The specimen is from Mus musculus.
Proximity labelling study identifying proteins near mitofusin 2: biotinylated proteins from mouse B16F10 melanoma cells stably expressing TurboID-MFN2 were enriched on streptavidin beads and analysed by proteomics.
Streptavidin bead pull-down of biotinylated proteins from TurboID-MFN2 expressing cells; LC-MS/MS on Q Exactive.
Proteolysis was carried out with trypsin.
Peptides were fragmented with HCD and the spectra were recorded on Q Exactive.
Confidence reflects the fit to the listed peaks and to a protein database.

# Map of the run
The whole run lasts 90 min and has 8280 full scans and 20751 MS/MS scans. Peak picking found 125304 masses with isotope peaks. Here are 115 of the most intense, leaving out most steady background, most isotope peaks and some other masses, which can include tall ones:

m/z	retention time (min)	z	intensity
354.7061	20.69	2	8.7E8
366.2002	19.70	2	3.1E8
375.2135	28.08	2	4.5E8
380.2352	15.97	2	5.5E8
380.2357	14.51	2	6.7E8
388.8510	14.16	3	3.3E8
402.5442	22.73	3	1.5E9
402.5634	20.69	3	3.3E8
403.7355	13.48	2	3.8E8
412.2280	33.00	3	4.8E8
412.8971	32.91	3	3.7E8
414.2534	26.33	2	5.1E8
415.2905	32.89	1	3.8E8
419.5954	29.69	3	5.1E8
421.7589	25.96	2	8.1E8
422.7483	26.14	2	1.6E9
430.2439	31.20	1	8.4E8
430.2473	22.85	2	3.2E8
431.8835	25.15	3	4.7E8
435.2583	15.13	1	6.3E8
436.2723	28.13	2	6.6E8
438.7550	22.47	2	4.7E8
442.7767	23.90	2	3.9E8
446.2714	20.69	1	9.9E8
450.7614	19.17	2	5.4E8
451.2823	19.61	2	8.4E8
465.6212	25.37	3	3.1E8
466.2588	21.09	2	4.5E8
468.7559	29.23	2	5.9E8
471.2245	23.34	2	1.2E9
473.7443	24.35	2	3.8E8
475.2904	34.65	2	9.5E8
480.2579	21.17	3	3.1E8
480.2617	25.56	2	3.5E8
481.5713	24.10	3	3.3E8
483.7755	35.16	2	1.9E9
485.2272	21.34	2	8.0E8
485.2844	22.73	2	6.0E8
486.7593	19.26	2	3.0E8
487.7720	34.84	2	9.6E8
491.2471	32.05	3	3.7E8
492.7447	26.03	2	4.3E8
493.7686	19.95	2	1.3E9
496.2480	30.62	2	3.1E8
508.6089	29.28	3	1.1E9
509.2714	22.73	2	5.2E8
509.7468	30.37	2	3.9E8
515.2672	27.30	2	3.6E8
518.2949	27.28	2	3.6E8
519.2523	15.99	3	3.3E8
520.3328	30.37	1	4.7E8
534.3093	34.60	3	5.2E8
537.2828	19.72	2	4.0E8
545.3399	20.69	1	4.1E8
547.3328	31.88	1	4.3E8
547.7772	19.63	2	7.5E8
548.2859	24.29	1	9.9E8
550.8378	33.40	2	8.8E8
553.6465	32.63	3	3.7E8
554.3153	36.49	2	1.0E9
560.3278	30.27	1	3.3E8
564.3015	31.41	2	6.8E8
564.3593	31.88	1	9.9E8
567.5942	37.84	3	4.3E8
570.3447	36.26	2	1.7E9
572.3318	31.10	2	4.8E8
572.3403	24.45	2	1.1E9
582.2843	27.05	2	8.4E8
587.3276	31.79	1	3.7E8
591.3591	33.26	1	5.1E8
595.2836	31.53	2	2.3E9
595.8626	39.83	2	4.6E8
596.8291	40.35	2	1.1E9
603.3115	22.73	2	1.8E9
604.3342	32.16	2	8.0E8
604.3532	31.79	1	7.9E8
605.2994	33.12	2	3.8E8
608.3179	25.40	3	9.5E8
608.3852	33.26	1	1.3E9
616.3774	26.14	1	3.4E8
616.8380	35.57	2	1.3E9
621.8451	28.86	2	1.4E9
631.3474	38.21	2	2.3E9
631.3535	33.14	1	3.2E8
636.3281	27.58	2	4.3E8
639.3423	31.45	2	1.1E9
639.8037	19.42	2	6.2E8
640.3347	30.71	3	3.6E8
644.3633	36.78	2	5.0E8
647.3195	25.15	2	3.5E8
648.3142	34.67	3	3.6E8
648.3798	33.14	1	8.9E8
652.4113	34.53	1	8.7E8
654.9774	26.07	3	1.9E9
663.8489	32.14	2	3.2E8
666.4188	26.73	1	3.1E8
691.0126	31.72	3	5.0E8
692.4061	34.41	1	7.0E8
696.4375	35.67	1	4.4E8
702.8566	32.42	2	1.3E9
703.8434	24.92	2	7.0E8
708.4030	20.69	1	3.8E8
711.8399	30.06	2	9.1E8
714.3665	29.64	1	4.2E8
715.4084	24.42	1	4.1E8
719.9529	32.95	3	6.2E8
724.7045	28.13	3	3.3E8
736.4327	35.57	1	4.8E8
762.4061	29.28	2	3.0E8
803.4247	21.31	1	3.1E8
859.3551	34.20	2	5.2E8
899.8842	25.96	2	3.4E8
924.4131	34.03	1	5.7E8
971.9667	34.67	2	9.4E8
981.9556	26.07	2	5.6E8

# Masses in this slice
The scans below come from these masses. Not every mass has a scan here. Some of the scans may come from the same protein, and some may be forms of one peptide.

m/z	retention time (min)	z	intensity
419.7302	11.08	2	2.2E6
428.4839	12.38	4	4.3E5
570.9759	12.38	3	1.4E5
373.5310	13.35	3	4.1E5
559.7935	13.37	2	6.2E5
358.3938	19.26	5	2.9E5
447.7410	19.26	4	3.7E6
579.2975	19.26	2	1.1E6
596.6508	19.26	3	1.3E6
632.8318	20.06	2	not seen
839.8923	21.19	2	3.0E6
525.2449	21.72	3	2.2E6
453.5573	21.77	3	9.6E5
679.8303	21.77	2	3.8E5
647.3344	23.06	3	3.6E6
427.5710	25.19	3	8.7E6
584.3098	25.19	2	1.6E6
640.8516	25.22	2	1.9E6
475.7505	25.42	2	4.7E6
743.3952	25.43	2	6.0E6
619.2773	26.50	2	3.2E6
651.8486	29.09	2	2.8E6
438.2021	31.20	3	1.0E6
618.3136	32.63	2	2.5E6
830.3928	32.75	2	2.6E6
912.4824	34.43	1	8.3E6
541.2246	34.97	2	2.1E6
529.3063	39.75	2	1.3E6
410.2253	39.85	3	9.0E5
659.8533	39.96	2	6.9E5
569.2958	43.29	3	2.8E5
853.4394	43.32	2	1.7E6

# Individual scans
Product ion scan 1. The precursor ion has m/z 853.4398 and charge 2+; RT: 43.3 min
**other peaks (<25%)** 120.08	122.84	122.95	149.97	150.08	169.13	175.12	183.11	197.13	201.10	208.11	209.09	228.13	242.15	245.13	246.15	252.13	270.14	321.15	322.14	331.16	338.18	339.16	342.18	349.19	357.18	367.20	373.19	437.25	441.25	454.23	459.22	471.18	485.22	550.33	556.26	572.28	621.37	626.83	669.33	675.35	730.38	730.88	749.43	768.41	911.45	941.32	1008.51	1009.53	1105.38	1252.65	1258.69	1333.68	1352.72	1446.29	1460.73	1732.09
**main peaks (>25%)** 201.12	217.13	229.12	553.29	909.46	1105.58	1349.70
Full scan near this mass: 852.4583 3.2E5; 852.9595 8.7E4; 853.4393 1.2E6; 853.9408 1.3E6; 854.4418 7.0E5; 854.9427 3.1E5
Possible identities:
  DLQPFPVC[Carbamidomethyl]QALVYR (prob. 50%)
  DLQPFPVC[Carbamidomethyl]QAIVYR (prob. 50%)
Source protein: Ribosome biogenesis protein BOP1 (Bop1, P97452)
Marked peaks, assuming the first: y1 +R 175.12, y2 +Y 338.18, y3 +V 437.25, y4 +L 550.33, y5 +A 621.37, y6 +Q 749.43, y7 +C[Carbamidomethyl] 909.46, y9 +PV 1105.58, y9^2 553.29, y10 +F 1252.65, y10^2 626.83, y11 +P 1349.70, y11^2 675.35, b2 +DL 229.12, b3 +Q 357.18, b4 +P 454.23, y2-NH3 321.15, y12-NH3 1460.73, b3-H2O 339.16, a2 201.12, int(PV-CO) 169.13, int(PV) 197.13, int(PF-CO) 217.13, int(LQ) 242.15, int(PF) 245.13, int(PFP) 342.18, int(QPF) 373.19, int(PFPV) 441.25, int(PVC[Carbamidomethyl]QAL) 669.33, immonium F 120.08

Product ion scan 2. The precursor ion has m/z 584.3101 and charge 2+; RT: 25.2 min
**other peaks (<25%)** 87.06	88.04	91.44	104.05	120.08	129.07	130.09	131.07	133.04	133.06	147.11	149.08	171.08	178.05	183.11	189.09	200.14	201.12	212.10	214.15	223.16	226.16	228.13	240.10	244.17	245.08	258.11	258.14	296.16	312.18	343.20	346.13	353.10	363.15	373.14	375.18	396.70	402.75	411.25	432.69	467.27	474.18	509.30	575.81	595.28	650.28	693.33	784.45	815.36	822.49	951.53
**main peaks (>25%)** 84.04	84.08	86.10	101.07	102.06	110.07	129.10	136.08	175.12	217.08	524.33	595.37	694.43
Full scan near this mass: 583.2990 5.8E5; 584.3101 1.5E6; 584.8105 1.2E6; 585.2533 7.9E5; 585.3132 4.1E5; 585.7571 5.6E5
Possible identities:
  TDEQVALVHR (prob. 99%)
Source protein: Ribosome biogenesis protein BOP1 (Bop1, P97452)
Marked peaks: y1 +R 175.12, y2 +H 312.18, y3 +V 411.25, y4 +L 524.33, y5 +A 595.37, y6 +V 694.43, y7 +Q 822.49, y8 +E 951.53, b2 +TD 217.08, b3 +E 346.13, b4 +Q 474.18, y8-H2O^2 467.27, a2 189.09, int(QV-CO) 200.14, int(QV) 228.13, int(EQ-H2O) 240.10, int(DE) 245.08, int(EQ) 258.11, int(DEQ) 373.14, immonium E-H2O 84.04, immonium L/I 86.10, immonium D 88.04, immonium Q 101.07, immonium E 102.06, immonium H 110.07

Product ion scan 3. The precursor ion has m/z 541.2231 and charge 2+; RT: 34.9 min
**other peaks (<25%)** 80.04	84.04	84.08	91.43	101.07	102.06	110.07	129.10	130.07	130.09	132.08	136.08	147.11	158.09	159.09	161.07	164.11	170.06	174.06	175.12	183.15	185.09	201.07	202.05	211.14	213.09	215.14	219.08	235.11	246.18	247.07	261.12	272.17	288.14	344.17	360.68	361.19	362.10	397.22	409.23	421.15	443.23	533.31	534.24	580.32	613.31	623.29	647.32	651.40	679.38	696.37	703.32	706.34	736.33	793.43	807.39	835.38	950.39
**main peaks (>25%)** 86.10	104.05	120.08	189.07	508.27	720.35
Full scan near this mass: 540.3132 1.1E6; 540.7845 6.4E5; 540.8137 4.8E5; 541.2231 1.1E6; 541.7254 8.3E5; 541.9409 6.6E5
Possible identities:
  MDDPDFWR (prob. 99%)
Source protein: Ribosome biogenesis protein BOP1 (Bop1, P97452)
Marked peaks: y1 +R 175.12, y2 +W 361.19, y3 +F 508.27, y4 +D 623.29, y5 +P 720.35, y5^2 360.68, y6 +D 835.38, y7 +D 950.39, b2 +MD 247.07, b3 +D 362.10, y1-NH3 158.09, y2-NH3 344.17, y5-NH3 703.32, a2 219.08, int(DP-CO) 185.09, int(DP) 213.09, immonium M 104.05, immonium F 120.08, immonium W 159.09
Another precursor seems to contribute: MGVPYC[Carbamidomethyl]IIK [z=2] - y1 147.11, b2 189.07, b3 288.14, y4 533.31, y5 696.37, y6 793.43

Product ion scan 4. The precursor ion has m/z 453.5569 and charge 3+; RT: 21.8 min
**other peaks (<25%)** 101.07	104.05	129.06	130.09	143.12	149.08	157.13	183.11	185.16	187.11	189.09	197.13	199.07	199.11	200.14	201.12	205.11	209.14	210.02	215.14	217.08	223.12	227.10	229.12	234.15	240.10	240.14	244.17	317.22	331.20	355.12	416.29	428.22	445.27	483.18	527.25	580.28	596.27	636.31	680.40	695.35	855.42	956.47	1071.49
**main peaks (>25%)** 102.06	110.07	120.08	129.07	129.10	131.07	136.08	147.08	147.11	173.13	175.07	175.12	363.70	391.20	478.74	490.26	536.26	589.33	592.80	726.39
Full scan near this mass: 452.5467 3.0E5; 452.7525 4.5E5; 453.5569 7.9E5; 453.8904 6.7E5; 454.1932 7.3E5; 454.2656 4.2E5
Possible identities:
  SSIDTEHVVSER (prob. 99%)
Source protein: A-kinase anchor protein 9 (Akap9, Q70FJ1)
Marked peaks: y1 +R 175.12, y3 +SE 391.20, y4 +V 490.26, y5 +V 589.33, y6 +H 726.39, y6^2 363.70, y7 +E 855.42, y7^2 428.22, y8^2 +T 478.74, y9^2 +D 536.26, y10^2 +I 592.80, y11^2 +S 636.31, b2 +SS 175.07, y9-H2O^2 527.25, a2 147.08, int(SI-CO) 173.13, int(SI-H2O) 183.11, int(VS) 187.11, int(DT-CO) 189.09, int(DT-H2O) 199.07, int(SI) 201.12, int(DT) 217.08, int(ID) 229.12, int(DTEH) 483.18, immonium E 102.06, immonium H 110.07

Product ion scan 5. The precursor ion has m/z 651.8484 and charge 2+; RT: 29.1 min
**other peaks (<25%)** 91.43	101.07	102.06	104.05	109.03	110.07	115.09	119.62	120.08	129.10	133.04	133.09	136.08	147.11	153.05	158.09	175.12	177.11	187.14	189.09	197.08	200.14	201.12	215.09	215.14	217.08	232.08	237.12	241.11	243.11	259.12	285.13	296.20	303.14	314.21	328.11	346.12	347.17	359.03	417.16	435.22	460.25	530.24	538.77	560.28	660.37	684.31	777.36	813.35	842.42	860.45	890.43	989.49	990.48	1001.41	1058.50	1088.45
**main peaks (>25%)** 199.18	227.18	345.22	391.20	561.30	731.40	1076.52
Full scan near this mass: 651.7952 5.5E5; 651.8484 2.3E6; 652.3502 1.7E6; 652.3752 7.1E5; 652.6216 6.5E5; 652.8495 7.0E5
Possible identities:
  LISEEAVTN[Deamidated]GLR (prob. 99%)
Source protein: Vang-like protein 1 (Vangl1, Q80Z96)
Marked peaks: y1 +R 175.12, y3 +GL 345.22, y4 +N[Deamidated] 460.25, y5 +T 561.30, y6 +V 660.37, y7 +A 731.40, y8 +E 860.45, y9 +E 989.49, y10 +S 1076.52, y10^2 538.77, b2 +LI 227.18, b3 +S 314.21, y1-NH3 158.09, y10-H2O 1058.50, b3-H2O 296.20, a2 199.18, int(SE-CO) 189.09, int(IS) 201.12, int(SE) 217.08, int(SEE-H2O) 328.11, int(SEE) 346.12, int(SEEA) 417.16, immonium E 102.06

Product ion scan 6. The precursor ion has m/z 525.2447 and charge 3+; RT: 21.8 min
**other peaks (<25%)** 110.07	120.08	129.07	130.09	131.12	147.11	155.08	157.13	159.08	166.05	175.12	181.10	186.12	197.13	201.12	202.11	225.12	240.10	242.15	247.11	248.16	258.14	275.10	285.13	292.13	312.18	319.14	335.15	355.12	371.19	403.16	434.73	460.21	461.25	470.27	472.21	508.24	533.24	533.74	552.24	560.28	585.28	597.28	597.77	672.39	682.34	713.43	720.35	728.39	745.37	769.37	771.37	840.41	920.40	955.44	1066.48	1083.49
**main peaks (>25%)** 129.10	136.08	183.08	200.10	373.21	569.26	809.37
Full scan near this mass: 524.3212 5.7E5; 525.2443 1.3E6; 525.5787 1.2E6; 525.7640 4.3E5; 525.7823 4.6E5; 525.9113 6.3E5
Possible identities:
  AQYQQDASLPHC[Carbamidomethyl]R (prob. 99%)
Source protein: General transcription and DNA repair factor IIH helicase subunit XPD (Ercc2, O08811)
Marked peaks: y1 +R 175.12, y2 +C[Carbamidomethyl] 335.15, y3 +H 472.21, y4 +P 569.26, y4^2 285.13, y5 +L 682.34, y6 +S 769.37, y7 +A 840.41, y8 +D 955.44, y9 +Q 1083.49, b2 +AQ 200.10, y4-NH3 552.24, y9-NH3 1066.48, y9-H2O^2 533.24, y9-NH3^2 533.74, y10-H2O^2 597.28, y10-NH3^2 597.77, b2-NH3 183.08, int(AS) 159.08, int(SL) 201.12, int(QY) 292.13, immonium H 110.07, immonium Y 136.08

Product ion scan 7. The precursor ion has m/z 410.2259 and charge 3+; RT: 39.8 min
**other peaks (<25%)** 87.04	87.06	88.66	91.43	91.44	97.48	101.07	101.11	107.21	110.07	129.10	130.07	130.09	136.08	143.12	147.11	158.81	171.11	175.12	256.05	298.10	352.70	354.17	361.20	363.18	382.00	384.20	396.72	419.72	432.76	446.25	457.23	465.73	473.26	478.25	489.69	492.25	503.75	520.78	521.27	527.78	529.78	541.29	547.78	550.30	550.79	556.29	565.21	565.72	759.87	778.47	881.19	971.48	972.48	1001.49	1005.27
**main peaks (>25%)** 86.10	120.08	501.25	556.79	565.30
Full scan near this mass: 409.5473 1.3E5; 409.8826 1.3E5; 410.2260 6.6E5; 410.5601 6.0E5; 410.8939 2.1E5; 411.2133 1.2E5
Possible identities: not identified

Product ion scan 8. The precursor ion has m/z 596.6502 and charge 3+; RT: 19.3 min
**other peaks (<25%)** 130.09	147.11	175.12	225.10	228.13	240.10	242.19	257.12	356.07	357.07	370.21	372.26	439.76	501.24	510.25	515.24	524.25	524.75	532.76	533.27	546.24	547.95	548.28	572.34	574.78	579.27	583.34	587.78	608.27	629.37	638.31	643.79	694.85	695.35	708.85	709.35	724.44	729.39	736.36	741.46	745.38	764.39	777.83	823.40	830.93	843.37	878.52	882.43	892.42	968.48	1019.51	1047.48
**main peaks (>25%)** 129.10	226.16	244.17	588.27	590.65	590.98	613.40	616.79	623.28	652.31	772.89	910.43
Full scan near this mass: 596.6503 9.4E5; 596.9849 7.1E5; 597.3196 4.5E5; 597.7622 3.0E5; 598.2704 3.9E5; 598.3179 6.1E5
Possible identities:
  RTYSDISSHQGALKPK (prob. 99%)
Source protein: RNA exonuclease 4 (Rexo4, Q6PAQ4)
Marked peaks: y1 +K 147.11, y2 +P 244.17, y3 +K 372.26, y6 +GAL 613.40, y7 +Q 741.46, y8 +H 878.52, y8^2 439.76, y11^2 +ISS 583.34, b5 623.28, b6 +I 736.36, b7 +S 823.40, b8 +S 910.43, b9 +H 1047.48, b9^2 524.25, b10^2 +Q 588.27, b11^2 +G 616.79, b12^2 +A 652.31, b13^2 +L 708.85, b14^2 +K 772.89, y1-H2O 129.10, y1-NH3 130.09, y2-H2O 226.16, y7-NH3 724.44, b8-H2O 892.42, b9-H2O^2 515.24, b10-H2O^2 579.27, b11-NH3^2 608.27, b12-NH3^2 643.79, b14-NH3^2 764.39, a8 882.43, precursor-H2O^3 590.65, precursor-NH3^3 590.98, int(SH) 225.10, int(LK) 242.19, int(QGA) 257.12, int(QGAL) 370.21, b9^2 13C 524.75, b13^2 13C 709.35

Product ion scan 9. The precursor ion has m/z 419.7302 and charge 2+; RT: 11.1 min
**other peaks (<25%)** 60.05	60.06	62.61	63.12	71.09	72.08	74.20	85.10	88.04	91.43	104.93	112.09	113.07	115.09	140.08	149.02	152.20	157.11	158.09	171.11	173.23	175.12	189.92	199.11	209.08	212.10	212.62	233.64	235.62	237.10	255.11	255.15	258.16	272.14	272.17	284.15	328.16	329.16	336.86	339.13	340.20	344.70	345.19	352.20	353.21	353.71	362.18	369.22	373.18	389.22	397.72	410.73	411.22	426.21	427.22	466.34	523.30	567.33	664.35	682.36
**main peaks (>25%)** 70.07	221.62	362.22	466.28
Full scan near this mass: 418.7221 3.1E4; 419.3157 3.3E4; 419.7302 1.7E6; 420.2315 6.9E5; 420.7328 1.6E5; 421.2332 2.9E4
Possible identities:
  DRTPPPR (prob. 99%)
Source protein: Small ribosomal subunit protein eS26 (Rps26, P62855)
Marked peaks: y1 +R 175.12, y2 +P 272.17, y3 +P 369.22, y4 +P 466.28, y4^2 233.64, y5 +T 567.33, y6^2 +R 362.22, b2 +DR 272.14, b3 +T 373.18, b4^2 +P 235.62, b5^2 +P 284.15, y1-H2O 157.11, y1-NH3 158.09, y2-NH3 255.15, y3-NH3 352.20, y6-H2O^2 353.21, y6-NH3^2 353.71, b2-NH3 255.11, a1 88.04, a3 345.19, precursor-H2O^2 410.73, precursor-NH3^2 411.22, int(TP-CO) 171.11, int(TP) 199.11, int(RT) 258.16, immonium P 70.07, immonium R-NH3 112.09

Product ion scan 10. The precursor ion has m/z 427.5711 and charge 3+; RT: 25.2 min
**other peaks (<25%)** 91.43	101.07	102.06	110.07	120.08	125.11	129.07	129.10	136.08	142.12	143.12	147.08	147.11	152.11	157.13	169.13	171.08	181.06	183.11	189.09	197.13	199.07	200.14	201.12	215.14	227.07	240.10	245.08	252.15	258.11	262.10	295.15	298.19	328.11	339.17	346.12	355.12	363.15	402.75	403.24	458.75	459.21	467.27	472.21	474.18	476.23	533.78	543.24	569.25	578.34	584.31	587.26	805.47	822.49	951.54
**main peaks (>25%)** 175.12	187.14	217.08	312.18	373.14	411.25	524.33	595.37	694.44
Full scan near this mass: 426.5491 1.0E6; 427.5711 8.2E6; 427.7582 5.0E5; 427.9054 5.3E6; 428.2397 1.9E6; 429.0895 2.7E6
Against scan 2, the neutral mass is about 113.09 Da heavier. The two peak together, so the shorter may have broken off the longer in the ion source. Recurring here: scan 2's y1, y2, y3, y4, y5, y6, y7 and y8. Moved by the same mass: scan 2's b3 to 459.21 (b4 here), b4 to 587.26 (b5 here).
Possible identities:
  LTDEQVALVHR (prob. 99%)
Source protein: Ribosome biogenesis protein BOP1 (Bop1, P97452)
Marked peaks: y1 +R 175.12, y2 +H 312.18, y3 +V 411.25, y4 +L 524.33, y5 +A 595.37, y5^2 298.19, y6 +V 694.44, y7 +Q 822.49, y8 +E 951.54, y9^2 +D 533.78, y10^2 +T 584.31, b2 +LT 215.14, b4 +DE 459.21, b5 +Q 587.26, y2-NH3 295.15, y5-NH3 578.34, y7-NH3 805.47, y7-NH3^2 403.24, y8-H2O^2 467.27, b2-H2O 197.13, b5-H2O 569.25, a2 187.14, int(TD-CO) 189.09, int(TD-H2O) 199.07, int(TD) 217.08, int(DE-H2O) 227.07, int(EQ-H2O) 240.10, int(DE) 245.08, int(EQ) 258.11, int(TDE-H2O) 328.11, int(TDE) 346.12, int(DEQ-H2O) 355.12, int(DEQ) 373.14, int(DEQV) 472.21, int(TDEQ) 474.18, immonium Q 101.07, immonium E 102.06, immonium H 110.07

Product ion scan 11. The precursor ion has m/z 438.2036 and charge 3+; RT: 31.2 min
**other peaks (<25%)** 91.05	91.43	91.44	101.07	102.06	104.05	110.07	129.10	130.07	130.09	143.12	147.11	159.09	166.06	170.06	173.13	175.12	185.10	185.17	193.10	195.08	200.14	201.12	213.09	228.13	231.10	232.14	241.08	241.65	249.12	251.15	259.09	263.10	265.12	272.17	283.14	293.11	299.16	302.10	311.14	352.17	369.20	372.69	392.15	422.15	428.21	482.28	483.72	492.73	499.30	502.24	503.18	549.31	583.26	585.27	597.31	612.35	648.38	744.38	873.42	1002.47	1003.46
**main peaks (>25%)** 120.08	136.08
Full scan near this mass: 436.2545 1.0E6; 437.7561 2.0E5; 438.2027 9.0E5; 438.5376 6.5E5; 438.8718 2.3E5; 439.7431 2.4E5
Possible identities:
  FYEEFDIHGR (prob. 99%)
Source protein: General transcription and DNA repair factor IIH helicase subunit XPD (Ercc2, O08811)
Marked peaks: y1 +R 175.12, y2 +G 232.14, y3 +H 369.20, y3^2 185.10, y4 +I 482.28, y4^2 241.65, y5 +D 597.31, y5^2 299.16, y6 +F 744.38, y6^2 372.69, y7 +E 873.42, y8 +E 1002.47, y9^2 +Y 583.26, b2 +FY 311.14, y3-NH3 352.17, y7-H2O^2 428.21, y8-H2O^2 492.73, a2 283.14, int(EE-CO) 231.10, int(EE-H2O) 241.08, int(IH) 251.15, int(EE) 259.09, int(FD) 263.10, int(YE-CO) 265.12, int(YE) 293.11, int(EFD) 392.15, int(YEE) 422.15, immonium E 102.06, immonium H 110.07, immonium F 120.08, immonium Y 136.08

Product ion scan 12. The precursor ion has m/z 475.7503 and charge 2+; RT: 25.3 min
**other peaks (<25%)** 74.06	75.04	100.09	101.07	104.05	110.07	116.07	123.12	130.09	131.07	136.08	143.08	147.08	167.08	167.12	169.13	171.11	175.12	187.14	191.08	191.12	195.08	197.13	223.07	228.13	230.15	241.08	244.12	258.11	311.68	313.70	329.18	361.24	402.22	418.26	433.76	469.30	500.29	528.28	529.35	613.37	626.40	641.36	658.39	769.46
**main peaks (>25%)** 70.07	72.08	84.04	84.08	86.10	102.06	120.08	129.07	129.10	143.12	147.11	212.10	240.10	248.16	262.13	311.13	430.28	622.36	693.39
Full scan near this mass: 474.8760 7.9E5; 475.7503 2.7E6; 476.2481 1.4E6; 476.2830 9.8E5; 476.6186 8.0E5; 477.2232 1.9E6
Possible identities:
  EQAFGGLTK (prob. 99%)
Source protein: RNA exonuclease 4 (Rexo4, Q6PAQ4)
Marked peaks: y1 +K 147.11, y2 +T 248.16, y3 +L 361.24, y4 +G 418.26, y6 +FG 622.36, y6^2 311.68, y7 +A 693.39, b2 +EQ 258.11, y1-H2O 129.10, y1-NH3 130.09, y2-H2O 230.15, y8-H2O^2 402.22, b2-H2O 240.10, b2-NH3 241.08, b3-H2O 311.13, a1 102.06, int(GGL) 228.13, int(GGLT) 329.18, immonium T 74.06, immonium E-H2O 84.04, immonium K-NH3 84.08, immonium L/I 86.10, immonium Q 101.07, immonium F 120.08

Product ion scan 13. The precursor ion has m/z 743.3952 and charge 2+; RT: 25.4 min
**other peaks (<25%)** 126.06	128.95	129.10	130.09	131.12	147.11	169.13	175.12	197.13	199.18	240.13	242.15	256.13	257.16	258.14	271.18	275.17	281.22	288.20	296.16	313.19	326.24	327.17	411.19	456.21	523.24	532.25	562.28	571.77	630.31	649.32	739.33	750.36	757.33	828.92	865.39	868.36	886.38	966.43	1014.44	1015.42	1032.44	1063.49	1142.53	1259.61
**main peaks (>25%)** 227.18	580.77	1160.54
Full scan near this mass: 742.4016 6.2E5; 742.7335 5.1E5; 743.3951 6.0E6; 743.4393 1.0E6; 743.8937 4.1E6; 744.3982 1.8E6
Possible identities:
  ILVPPTDTSGTEQK (prob. 99%)
Source protein: RNA exonuclease 4 (Rexo4, Q6PAQ4)
Marked peaks: y1 +K 147.11, y2 +Q 275.17, y5 +GTE 562.28, y6 +S 649.32, y7 +T 750.36, y8 +D 865.39, y9 +T 966.43, y10 +P 1063.49, y10^2 532.25, y11 +P 1160.54, y11^2 580.77, y12 +V 1259.61, y12^2 630.31, b2 +IL 227.18, b3 +V 326.24, y1-H2O 129.10, y1-NH3 130.09, y2-H2O 257.16, y2-NH3 258.14, y10-H2O^2 523.24, y11-H2O 1142.53, y11-H2O^2 571.77, a2 199.18, int(VP-CO) 169.13, int(VP) 197.13, int(PPT) 296.16, int(PPTD) 411.19

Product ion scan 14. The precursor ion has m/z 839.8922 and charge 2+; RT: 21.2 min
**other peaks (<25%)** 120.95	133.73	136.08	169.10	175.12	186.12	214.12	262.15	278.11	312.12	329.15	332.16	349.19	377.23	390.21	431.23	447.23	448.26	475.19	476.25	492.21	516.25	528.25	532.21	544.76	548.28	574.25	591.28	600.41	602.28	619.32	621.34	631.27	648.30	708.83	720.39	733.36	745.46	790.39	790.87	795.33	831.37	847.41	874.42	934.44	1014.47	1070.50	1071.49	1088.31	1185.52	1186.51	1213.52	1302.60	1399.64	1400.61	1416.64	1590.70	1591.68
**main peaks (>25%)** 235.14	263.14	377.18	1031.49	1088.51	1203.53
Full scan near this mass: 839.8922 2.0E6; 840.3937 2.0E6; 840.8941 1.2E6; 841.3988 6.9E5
Possible identities:
  VYNVDGPSNNATGQSR (prob. 99%)
Source protein: Vang-like protein 1 (Vangl1, Q80Z96)
Marked peaks: y1 +R 175.12, y2 +S 262.15, y3 +Q 390.21, y4 +G 447.23, y5 +T 548.28, y6 +A 619.32, y7 +N 733.36, y8 +N 847.41, y9 +S 934.44, y10 +P 1031.49, y10^2 516.25, y11 +G 1088.51, y11^2 544.76, y12 +D 1203.53, y13 +V 1302.60, y14 +N 1416.64, y14^2 708.83, b2 +VY 263.14, b3 +N 377.18, b4 +V 476.25, b5 +D 591.28, b6 +G 648.30, y10-NH3 1014.47, y11-H2O 1070.50, y11-NH3 1071.49, y12-H2O 1185.52, y12-NH3 1186.51, b5-NH3 574.25, b6-NH3 631.27, b14-H2O 1399.64, b14-NH3 1400.61, a2 235.14, a3 349.19, a4 448.26, int(NV-CO) 186.12, int(NV) 214.12, int(YN) 278.11, int(NVD) 329.15, int(YNVD) 492.21, immonium Y 136.08

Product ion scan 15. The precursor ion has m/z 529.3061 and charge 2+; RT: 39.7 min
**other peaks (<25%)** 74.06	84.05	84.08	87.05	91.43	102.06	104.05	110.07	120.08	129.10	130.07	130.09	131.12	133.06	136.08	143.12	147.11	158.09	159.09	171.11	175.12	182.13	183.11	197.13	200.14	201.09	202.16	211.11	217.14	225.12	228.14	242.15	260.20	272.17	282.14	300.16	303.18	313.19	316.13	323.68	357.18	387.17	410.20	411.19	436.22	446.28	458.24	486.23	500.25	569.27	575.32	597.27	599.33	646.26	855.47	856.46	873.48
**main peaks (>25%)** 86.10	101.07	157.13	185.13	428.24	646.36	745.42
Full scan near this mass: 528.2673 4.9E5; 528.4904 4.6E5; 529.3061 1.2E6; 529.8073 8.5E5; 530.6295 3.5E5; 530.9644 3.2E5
Possible identities:
  ALQVAEWLK (prob. 99%)
Source protein: HAUS augmin-like complex subunit 1 (Haus1, Q8BHX1)
Marked peaks: y1 +K 147.11, y2 +L 260.20, y3 +W 446.28, y4 +E 575.32, y5 +A 646.36, y5^2 323.68, y6 +V 745.42, y7 +Q 873.48, b2 +AL 185.13, b3 +Q 313.19, y1-H2O 129.10, y1-NH3 130.09, y7-H2O 855.47, y7-NH3 856.46, y7-H2O^2 428.24, a2 157.13, int(VA-CO) 143.12, int(VA) 171.11, int(QV-CO) 200.14, int(AE) 201.09, int(QV) 228.14, int(LQ) 242.15, int(VAE-H2O) 282.14, int(VAE) 300.16, int(EW) 316.13, int(AEW) 387.17, int(VAEW) 486.23, int(AEWL) 500.25, immonium E-H2O 84.05, immonium K-NH3 84.08, immonium L/I 86.10, immonium Q 101.07, immonium E 102.06, immonium W 159.09

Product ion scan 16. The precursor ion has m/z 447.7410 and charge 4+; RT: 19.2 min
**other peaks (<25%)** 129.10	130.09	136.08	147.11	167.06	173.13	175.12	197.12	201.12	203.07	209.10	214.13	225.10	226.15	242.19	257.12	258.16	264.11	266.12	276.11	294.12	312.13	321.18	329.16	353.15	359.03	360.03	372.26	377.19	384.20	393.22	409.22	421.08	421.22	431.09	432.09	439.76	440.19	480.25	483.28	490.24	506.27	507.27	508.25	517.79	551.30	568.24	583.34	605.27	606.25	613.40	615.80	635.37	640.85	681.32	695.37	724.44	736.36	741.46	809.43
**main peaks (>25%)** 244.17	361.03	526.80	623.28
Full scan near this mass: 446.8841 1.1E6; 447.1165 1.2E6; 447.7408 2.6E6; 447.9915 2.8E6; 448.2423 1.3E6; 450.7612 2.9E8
Same neutral mass as scan 8, at another charge and at about the same time. The peaks in common include scan 8's b6, y1, y2, y3, y6, y7, y8^2 and y11^2.
Possible identities:
  RTYSDISSHQGALKPK (prob. 99%)
Source protein: RNA exonuclease 4 (Rexo4, Q6PAQ4)
Marked peaks: y1 +K 147.11, y2 +P 244.17, y3 +K 372.26, y6 +GAL 613.40, y7 +Q 741.46, y8^2 +H 439.76, y9^2 +S 483.28, y10^2 +S 526.80, y11^2 +I 583.34, y12^2 +D 640.85, b2 +RT 258.16, b3 +Y 421.22, b4 +S 508.25, b5 +D 623.28, b6 +I 736.36, y1-H2O 129.10, y1-NH3 130.09, y2-H2O 226.15, y7-NH3 724.44, y10-H2O^2 517.79, b4-H2O 490.24, b5-H2O 605.27, b5-NH3 606.25, a3 393.22, int(IS-CO) 173.13, int(IS) 201.12, int(SD) 203.07, int(SH) 225.10, int(LK) 242.19, int(QGA) 257.12, int(HQ) 266.12, int(SSH-H2O) 294.12, int(SSH) 312.13, int(SHQ) 353.15, int(SSHQ) 440.19, immonium Y 136.08

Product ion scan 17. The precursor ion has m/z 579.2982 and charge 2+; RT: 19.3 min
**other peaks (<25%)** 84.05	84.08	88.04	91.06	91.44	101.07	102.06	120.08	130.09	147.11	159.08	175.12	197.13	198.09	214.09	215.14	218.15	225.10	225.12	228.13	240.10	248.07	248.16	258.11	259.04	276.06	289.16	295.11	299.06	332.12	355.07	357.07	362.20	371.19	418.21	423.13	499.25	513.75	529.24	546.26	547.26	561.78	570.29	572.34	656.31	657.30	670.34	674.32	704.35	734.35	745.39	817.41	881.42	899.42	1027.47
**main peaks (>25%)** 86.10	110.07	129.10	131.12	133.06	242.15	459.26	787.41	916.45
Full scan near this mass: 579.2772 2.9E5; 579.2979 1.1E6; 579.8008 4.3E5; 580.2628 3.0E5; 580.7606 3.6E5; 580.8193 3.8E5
Possible identities:
  LQELQQENR (prob. 99%)
Source protein: A-kinase anchor protein 9 (Akap9, Q70FJ1)
Marked peaks: y1 +R 175.12, y2 +N 289.16, y3 +E 418.21, y4 +Q 546.26, y5 +Q 674.32, y6 +L 787.41, y7 +E 916.45, b2 +LQ 242.15, b3 +E 371.19, y4-NH3 529.24, y5-H2O 656.31, y5-NH3 657.30, y7-NH3 899.42, y8-H2O^2 513.75, b2-NH3 225.12, precursor-H2O^2 570.29, int(QE-H2O) 240.10, int(QE) 258.11, int(QELQ) 499.25, immonium E-H2O 84.05, immonium L/I 86.10, immonium Q 101.07, immonium E 102.06

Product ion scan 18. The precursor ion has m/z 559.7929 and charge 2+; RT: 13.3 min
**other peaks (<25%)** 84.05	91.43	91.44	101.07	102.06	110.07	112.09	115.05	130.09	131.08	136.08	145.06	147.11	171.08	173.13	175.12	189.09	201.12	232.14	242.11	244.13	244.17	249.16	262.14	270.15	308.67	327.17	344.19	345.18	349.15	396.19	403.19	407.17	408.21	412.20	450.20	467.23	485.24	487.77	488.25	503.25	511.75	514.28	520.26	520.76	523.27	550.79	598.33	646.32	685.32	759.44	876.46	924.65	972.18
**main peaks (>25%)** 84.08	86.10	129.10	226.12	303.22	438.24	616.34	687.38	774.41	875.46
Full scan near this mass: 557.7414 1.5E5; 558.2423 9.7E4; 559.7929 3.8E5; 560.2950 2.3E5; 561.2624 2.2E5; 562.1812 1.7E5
Possible identities:
  GSVTSAPTDRK (prob. 99%)
Source protein: RNA exonuclease 4 (Rexo4, Q6PAQ4)
Marked peaks: y1 +K 147.11, y2 +R 303.22, y5 +PTD 616.34, y5^2 308.67, y6 +A 687.38, y6^2 344.19, y7 +S 774.41, y8 +T 875.46, y8^2 438.24, y9^2 +V 487.77, b2 +GS 145.06, b3 +V 244.13, b4 +T 345.18, b6 +SA 503.25, y1-H2O 129.10, y1-NH3 130.09, y5-H2O 598.33, b3-H2O 226.12, b4-H2O 327.17, b6-H2O 485.24, precursor-H2O^2 550.79, int(TS-H2O) 171.08, int(VT-CO) 173.13, int(TS) 189.09, int(VT) 201.12, int(APT) 270.15, immonium K-NH3 84.08, immonium R-NH3 112.09

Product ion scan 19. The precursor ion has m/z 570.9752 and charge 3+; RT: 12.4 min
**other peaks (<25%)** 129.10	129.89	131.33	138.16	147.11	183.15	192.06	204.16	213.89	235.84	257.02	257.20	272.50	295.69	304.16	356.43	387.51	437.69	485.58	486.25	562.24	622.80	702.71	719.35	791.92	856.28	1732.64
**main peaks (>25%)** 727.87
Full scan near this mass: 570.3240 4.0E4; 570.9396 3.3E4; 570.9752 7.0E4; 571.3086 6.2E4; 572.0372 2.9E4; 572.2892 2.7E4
Possible identities:
  KKPLGERPKDEEER (prob. 90%)
Source protein: La-related protein 7 (Larp7, Q05CL8)
Marked peaks: y2 +ER 304.16, y10^2 622.80, y12^2 +PL 727.87, y12^3 485.58, y13^2 +K 791.92, b2 +KK 257.20, b2^2 129.10, y12-NH3^2 719.35

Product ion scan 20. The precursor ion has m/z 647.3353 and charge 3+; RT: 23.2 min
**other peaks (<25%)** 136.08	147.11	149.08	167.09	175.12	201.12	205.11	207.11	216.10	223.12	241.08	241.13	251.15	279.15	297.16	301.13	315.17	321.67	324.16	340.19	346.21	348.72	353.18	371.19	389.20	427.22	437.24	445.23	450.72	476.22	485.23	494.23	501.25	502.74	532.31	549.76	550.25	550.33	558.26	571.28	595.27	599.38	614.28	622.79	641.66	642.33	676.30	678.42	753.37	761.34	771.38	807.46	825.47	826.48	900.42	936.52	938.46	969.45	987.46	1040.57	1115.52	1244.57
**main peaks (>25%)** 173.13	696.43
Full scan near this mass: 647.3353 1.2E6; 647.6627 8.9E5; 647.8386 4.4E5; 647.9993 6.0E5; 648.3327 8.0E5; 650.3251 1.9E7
Possible identities:
  RKNQDEESQEPPELLK (prob. 85%)
Marked peaks: y1 +K 147.11, y5 599.38, y6 +P 696.43, y6^2 348.72, y7 +E 825.47, y9 +SQ 1040.57, b5 642.33, b5^2 321.67, b6 +E 771.38, b7 +E 900.42, b7^2 450.72, b8 +S 987.46, b8^2 494.23, b9 +Q 1115.52, b9^2 558.26, b10 +E 1244.57, b10^2 622.79, y6-H2O 678.42, y7-H2O 807.46, y8-NH3 936.52, b6-H2O 753.37, b8-H2O 969.45, b8-H2O^2 485.23, b9-NH3^2 549.76, b10-NH3^2 614.28, precursor-NH3^3 641.66, int(SQ) 216.10, int(EPP) 324.16, int(PEL) 340.19, int(PPEL) 437.24, int(PPELL) 550.33, b9-NH3^2 13C 550.25

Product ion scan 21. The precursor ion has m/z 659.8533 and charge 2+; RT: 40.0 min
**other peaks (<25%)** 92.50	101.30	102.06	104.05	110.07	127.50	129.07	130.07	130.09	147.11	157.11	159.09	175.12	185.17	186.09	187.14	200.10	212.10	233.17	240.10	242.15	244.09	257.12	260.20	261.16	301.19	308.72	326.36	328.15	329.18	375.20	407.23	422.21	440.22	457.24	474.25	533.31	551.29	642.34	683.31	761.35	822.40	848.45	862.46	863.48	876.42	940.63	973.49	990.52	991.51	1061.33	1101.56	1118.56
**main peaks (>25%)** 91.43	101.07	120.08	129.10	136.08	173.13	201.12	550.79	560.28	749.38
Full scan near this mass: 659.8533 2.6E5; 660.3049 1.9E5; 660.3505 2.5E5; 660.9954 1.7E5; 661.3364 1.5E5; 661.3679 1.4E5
Possible identities:
  SIQQLSESWLK (prob. 99%)
Source protein: A-kinase anchor protein 9 (Akap9, Q70FJ1)
Marked peaks: y1 +K 147.11, y2 +L 260.20, y4 +SW 533.31, y6 +SE 749.38, y7 +L 862.46, y8 +Q 990.52, b2 +SI 201.12, b3 +Q 329.18, b4 +Q 457.24, y1-H2O 129.10, y1-NH3 130.09, y8-NH3 973.49, y9-NH3 1101.56, y9-H2O^2 550.79, y9-NH3^2 551.29, a2 173.13, a3 301.19, int(IQ) 242.15, int(QQ) 257.12, immonium Q 101.07, immonium E 102.06, immonium W 159.09

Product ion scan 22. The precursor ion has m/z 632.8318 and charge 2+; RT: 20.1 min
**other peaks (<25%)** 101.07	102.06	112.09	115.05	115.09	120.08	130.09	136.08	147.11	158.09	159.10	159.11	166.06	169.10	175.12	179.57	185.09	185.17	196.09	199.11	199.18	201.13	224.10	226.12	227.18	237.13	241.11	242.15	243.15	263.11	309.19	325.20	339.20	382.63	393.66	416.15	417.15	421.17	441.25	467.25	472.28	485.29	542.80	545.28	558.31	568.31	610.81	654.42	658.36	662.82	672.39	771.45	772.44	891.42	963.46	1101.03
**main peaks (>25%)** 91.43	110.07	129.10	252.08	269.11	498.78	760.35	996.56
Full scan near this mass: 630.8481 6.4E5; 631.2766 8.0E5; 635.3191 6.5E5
Possible identities:
  MHPQIIQQNR (prob. 99%)
Source protein: RNA exonuclease 4 (Rexo4, Q6PAQ4)
Marked peaks: y1 +R 175.12, y4 +QQN 545.28, y5 +I 658.36, y6 +I 771.45, y8 +PQ 996.56, y8^2 498.78, b2 +MH 269.11, y1-NH3 158.09, a2 241.11, int(PQI) 339.20, immonium Q 101.07, immonium H 110.07, immonium R-NH3 112.09

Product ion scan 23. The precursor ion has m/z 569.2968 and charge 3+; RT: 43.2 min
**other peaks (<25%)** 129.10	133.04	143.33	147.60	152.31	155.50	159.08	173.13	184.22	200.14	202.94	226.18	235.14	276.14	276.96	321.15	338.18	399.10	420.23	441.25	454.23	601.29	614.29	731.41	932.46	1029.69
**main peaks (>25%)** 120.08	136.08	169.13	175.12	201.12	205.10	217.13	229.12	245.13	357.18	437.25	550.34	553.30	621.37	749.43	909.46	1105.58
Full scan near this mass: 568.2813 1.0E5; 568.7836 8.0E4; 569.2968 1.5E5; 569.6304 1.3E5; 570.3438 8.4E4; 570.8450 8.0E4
Possible identities:
  DLQPFPVC[Carbamidomethyl]QALVYR (prob. 50%)
  DLQPFPVC[Carbamidomethyl]QAIVYR (prob. 50%)
Source protein: Ribosome biogenesis protein BOP1 (Bop1, P97452)
Marked peaks, assuming the first: y1 +R 175.12, y2 +Y 338.18, y3 +V 437.25, y4 +L 550.34, y5 +A 621.37, y6 +Q 749.43, y7 +C[Carbamidomethyl] 909.46, y9 +PV 1105.58, y9^2 553.30, b2 +DL 229.12, b3 +Q 357.18, b4 +P 454.23, y2-NH3 321.15, y3-NH3 420.23, a2 201.12, int(PF-CO) 217.13, int(PF) 245.13, int(PFPV) 441.25, immonium F 120.08, immonium C(cam) 133.04, immonium Y 136.08

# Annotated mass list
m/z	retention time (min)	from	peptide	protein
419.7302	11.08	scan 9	DRTPPPR	Rps26
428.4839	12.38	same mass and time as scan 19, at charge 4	KKPLGERPKDEEER	Larp7
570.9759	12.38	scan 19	KKPLGERPKDEEER	Larp7
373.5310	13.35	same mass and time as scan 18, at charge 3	GSVTSAPTDRK	Rexo4
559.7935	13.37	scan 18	GSVTSAPTDRK	Rexo4
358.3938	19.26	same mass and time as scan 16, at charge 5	RTYSDISSHQGALKPK	Rexo4
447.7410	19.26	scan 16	RTYSDISSHQGALKPK	Rexo4
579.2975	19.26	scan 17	LQELQQENR	Akap9
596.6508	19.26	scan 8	RTYSDISSHQGALKPK	Rexo4
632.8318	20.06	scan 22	MHPQIIQQNR	Rexo4
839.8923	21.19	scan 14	VYNVDGPSNNATGQSR	Vangl1
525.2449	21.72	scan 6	AQYQQDASLPHC[Carbamidomethyl]R	Ercc2
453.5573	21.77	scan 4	SSIDTEHVVSER	Akap9
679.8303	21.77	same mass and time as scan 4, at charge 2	SSIDTEHVVSER	Akap9
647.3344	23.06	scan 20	RKNQDEESQEPPELLK	-
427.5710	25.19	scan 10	LTDEQVALVHR	Bop1
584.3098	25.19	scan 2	TDEQVALVHR	Bop1
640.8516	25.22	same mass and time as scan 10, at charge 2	LTDEQVALVHR	Bop1
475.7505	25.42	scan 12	EQAFGGLTK	Rexo4
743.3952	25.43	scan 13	ILVPPTDTSGTEQK	Rexo4
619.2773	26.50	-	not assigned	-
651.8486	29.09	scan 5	LISEEAVTN[Deamidated]GLR	Vangl1
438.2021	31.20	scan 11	FYEEFDIHGR	Ercc2
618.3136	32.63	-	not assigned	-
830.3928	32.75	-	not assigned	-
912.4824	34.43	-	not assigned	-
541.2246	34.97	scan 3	MDDPDFWR	Bop1
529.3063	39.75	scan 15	ALQVAEWLK	Haus1
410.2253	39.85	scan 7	not assigned	-
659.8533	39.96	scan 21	SIQQLSESWLK	Akap9
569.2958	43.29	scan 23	DLQPFPVC[Carbamidomethyl]QALVYR (I or L uncertain)	Bop1
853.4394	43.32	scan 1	DLQPFPVC[Carbamidomethyl]QALVYR (I or L uncertain)	Bop1

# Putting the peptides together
- Scans 1, 2, 3, 10 and 23: 4 peptides of Ribosome biogenesis protein BOP1 (Bop1, P97452). These scans cover residues 162-169, 182-192 and 383-396 of its 732 residues.
- Scans 4, 17 and 21: 3 peptides of A-kinase anchor protein 9 (Akap9, Q70FJ1). These scans cover residues 1602-1613, 2204-2212 and 2869-2879 of its 3797 residues.
- Scans 5 and 14: 2 peptides of Vang-like protein 1 (Vangl1, Q80Z96). These scans cover residues 313-328 and 467-478 of its 526 residues.
- Scans 6 and 11: 2 peptides of General transcription and DNA repair factor IIH helicase subunit XPD (Ercc2, O08811). These scans cover residues 144-166 of its 760 residues.
- Scans 8, 12, 13, 16, 18 and 22: 5 peptides of RNA exonuclease 4 (Rexo4, Q6PAQ4). These scans cover residues 110-119, 141-165, 171-186 and 244-252 of its 432 residues.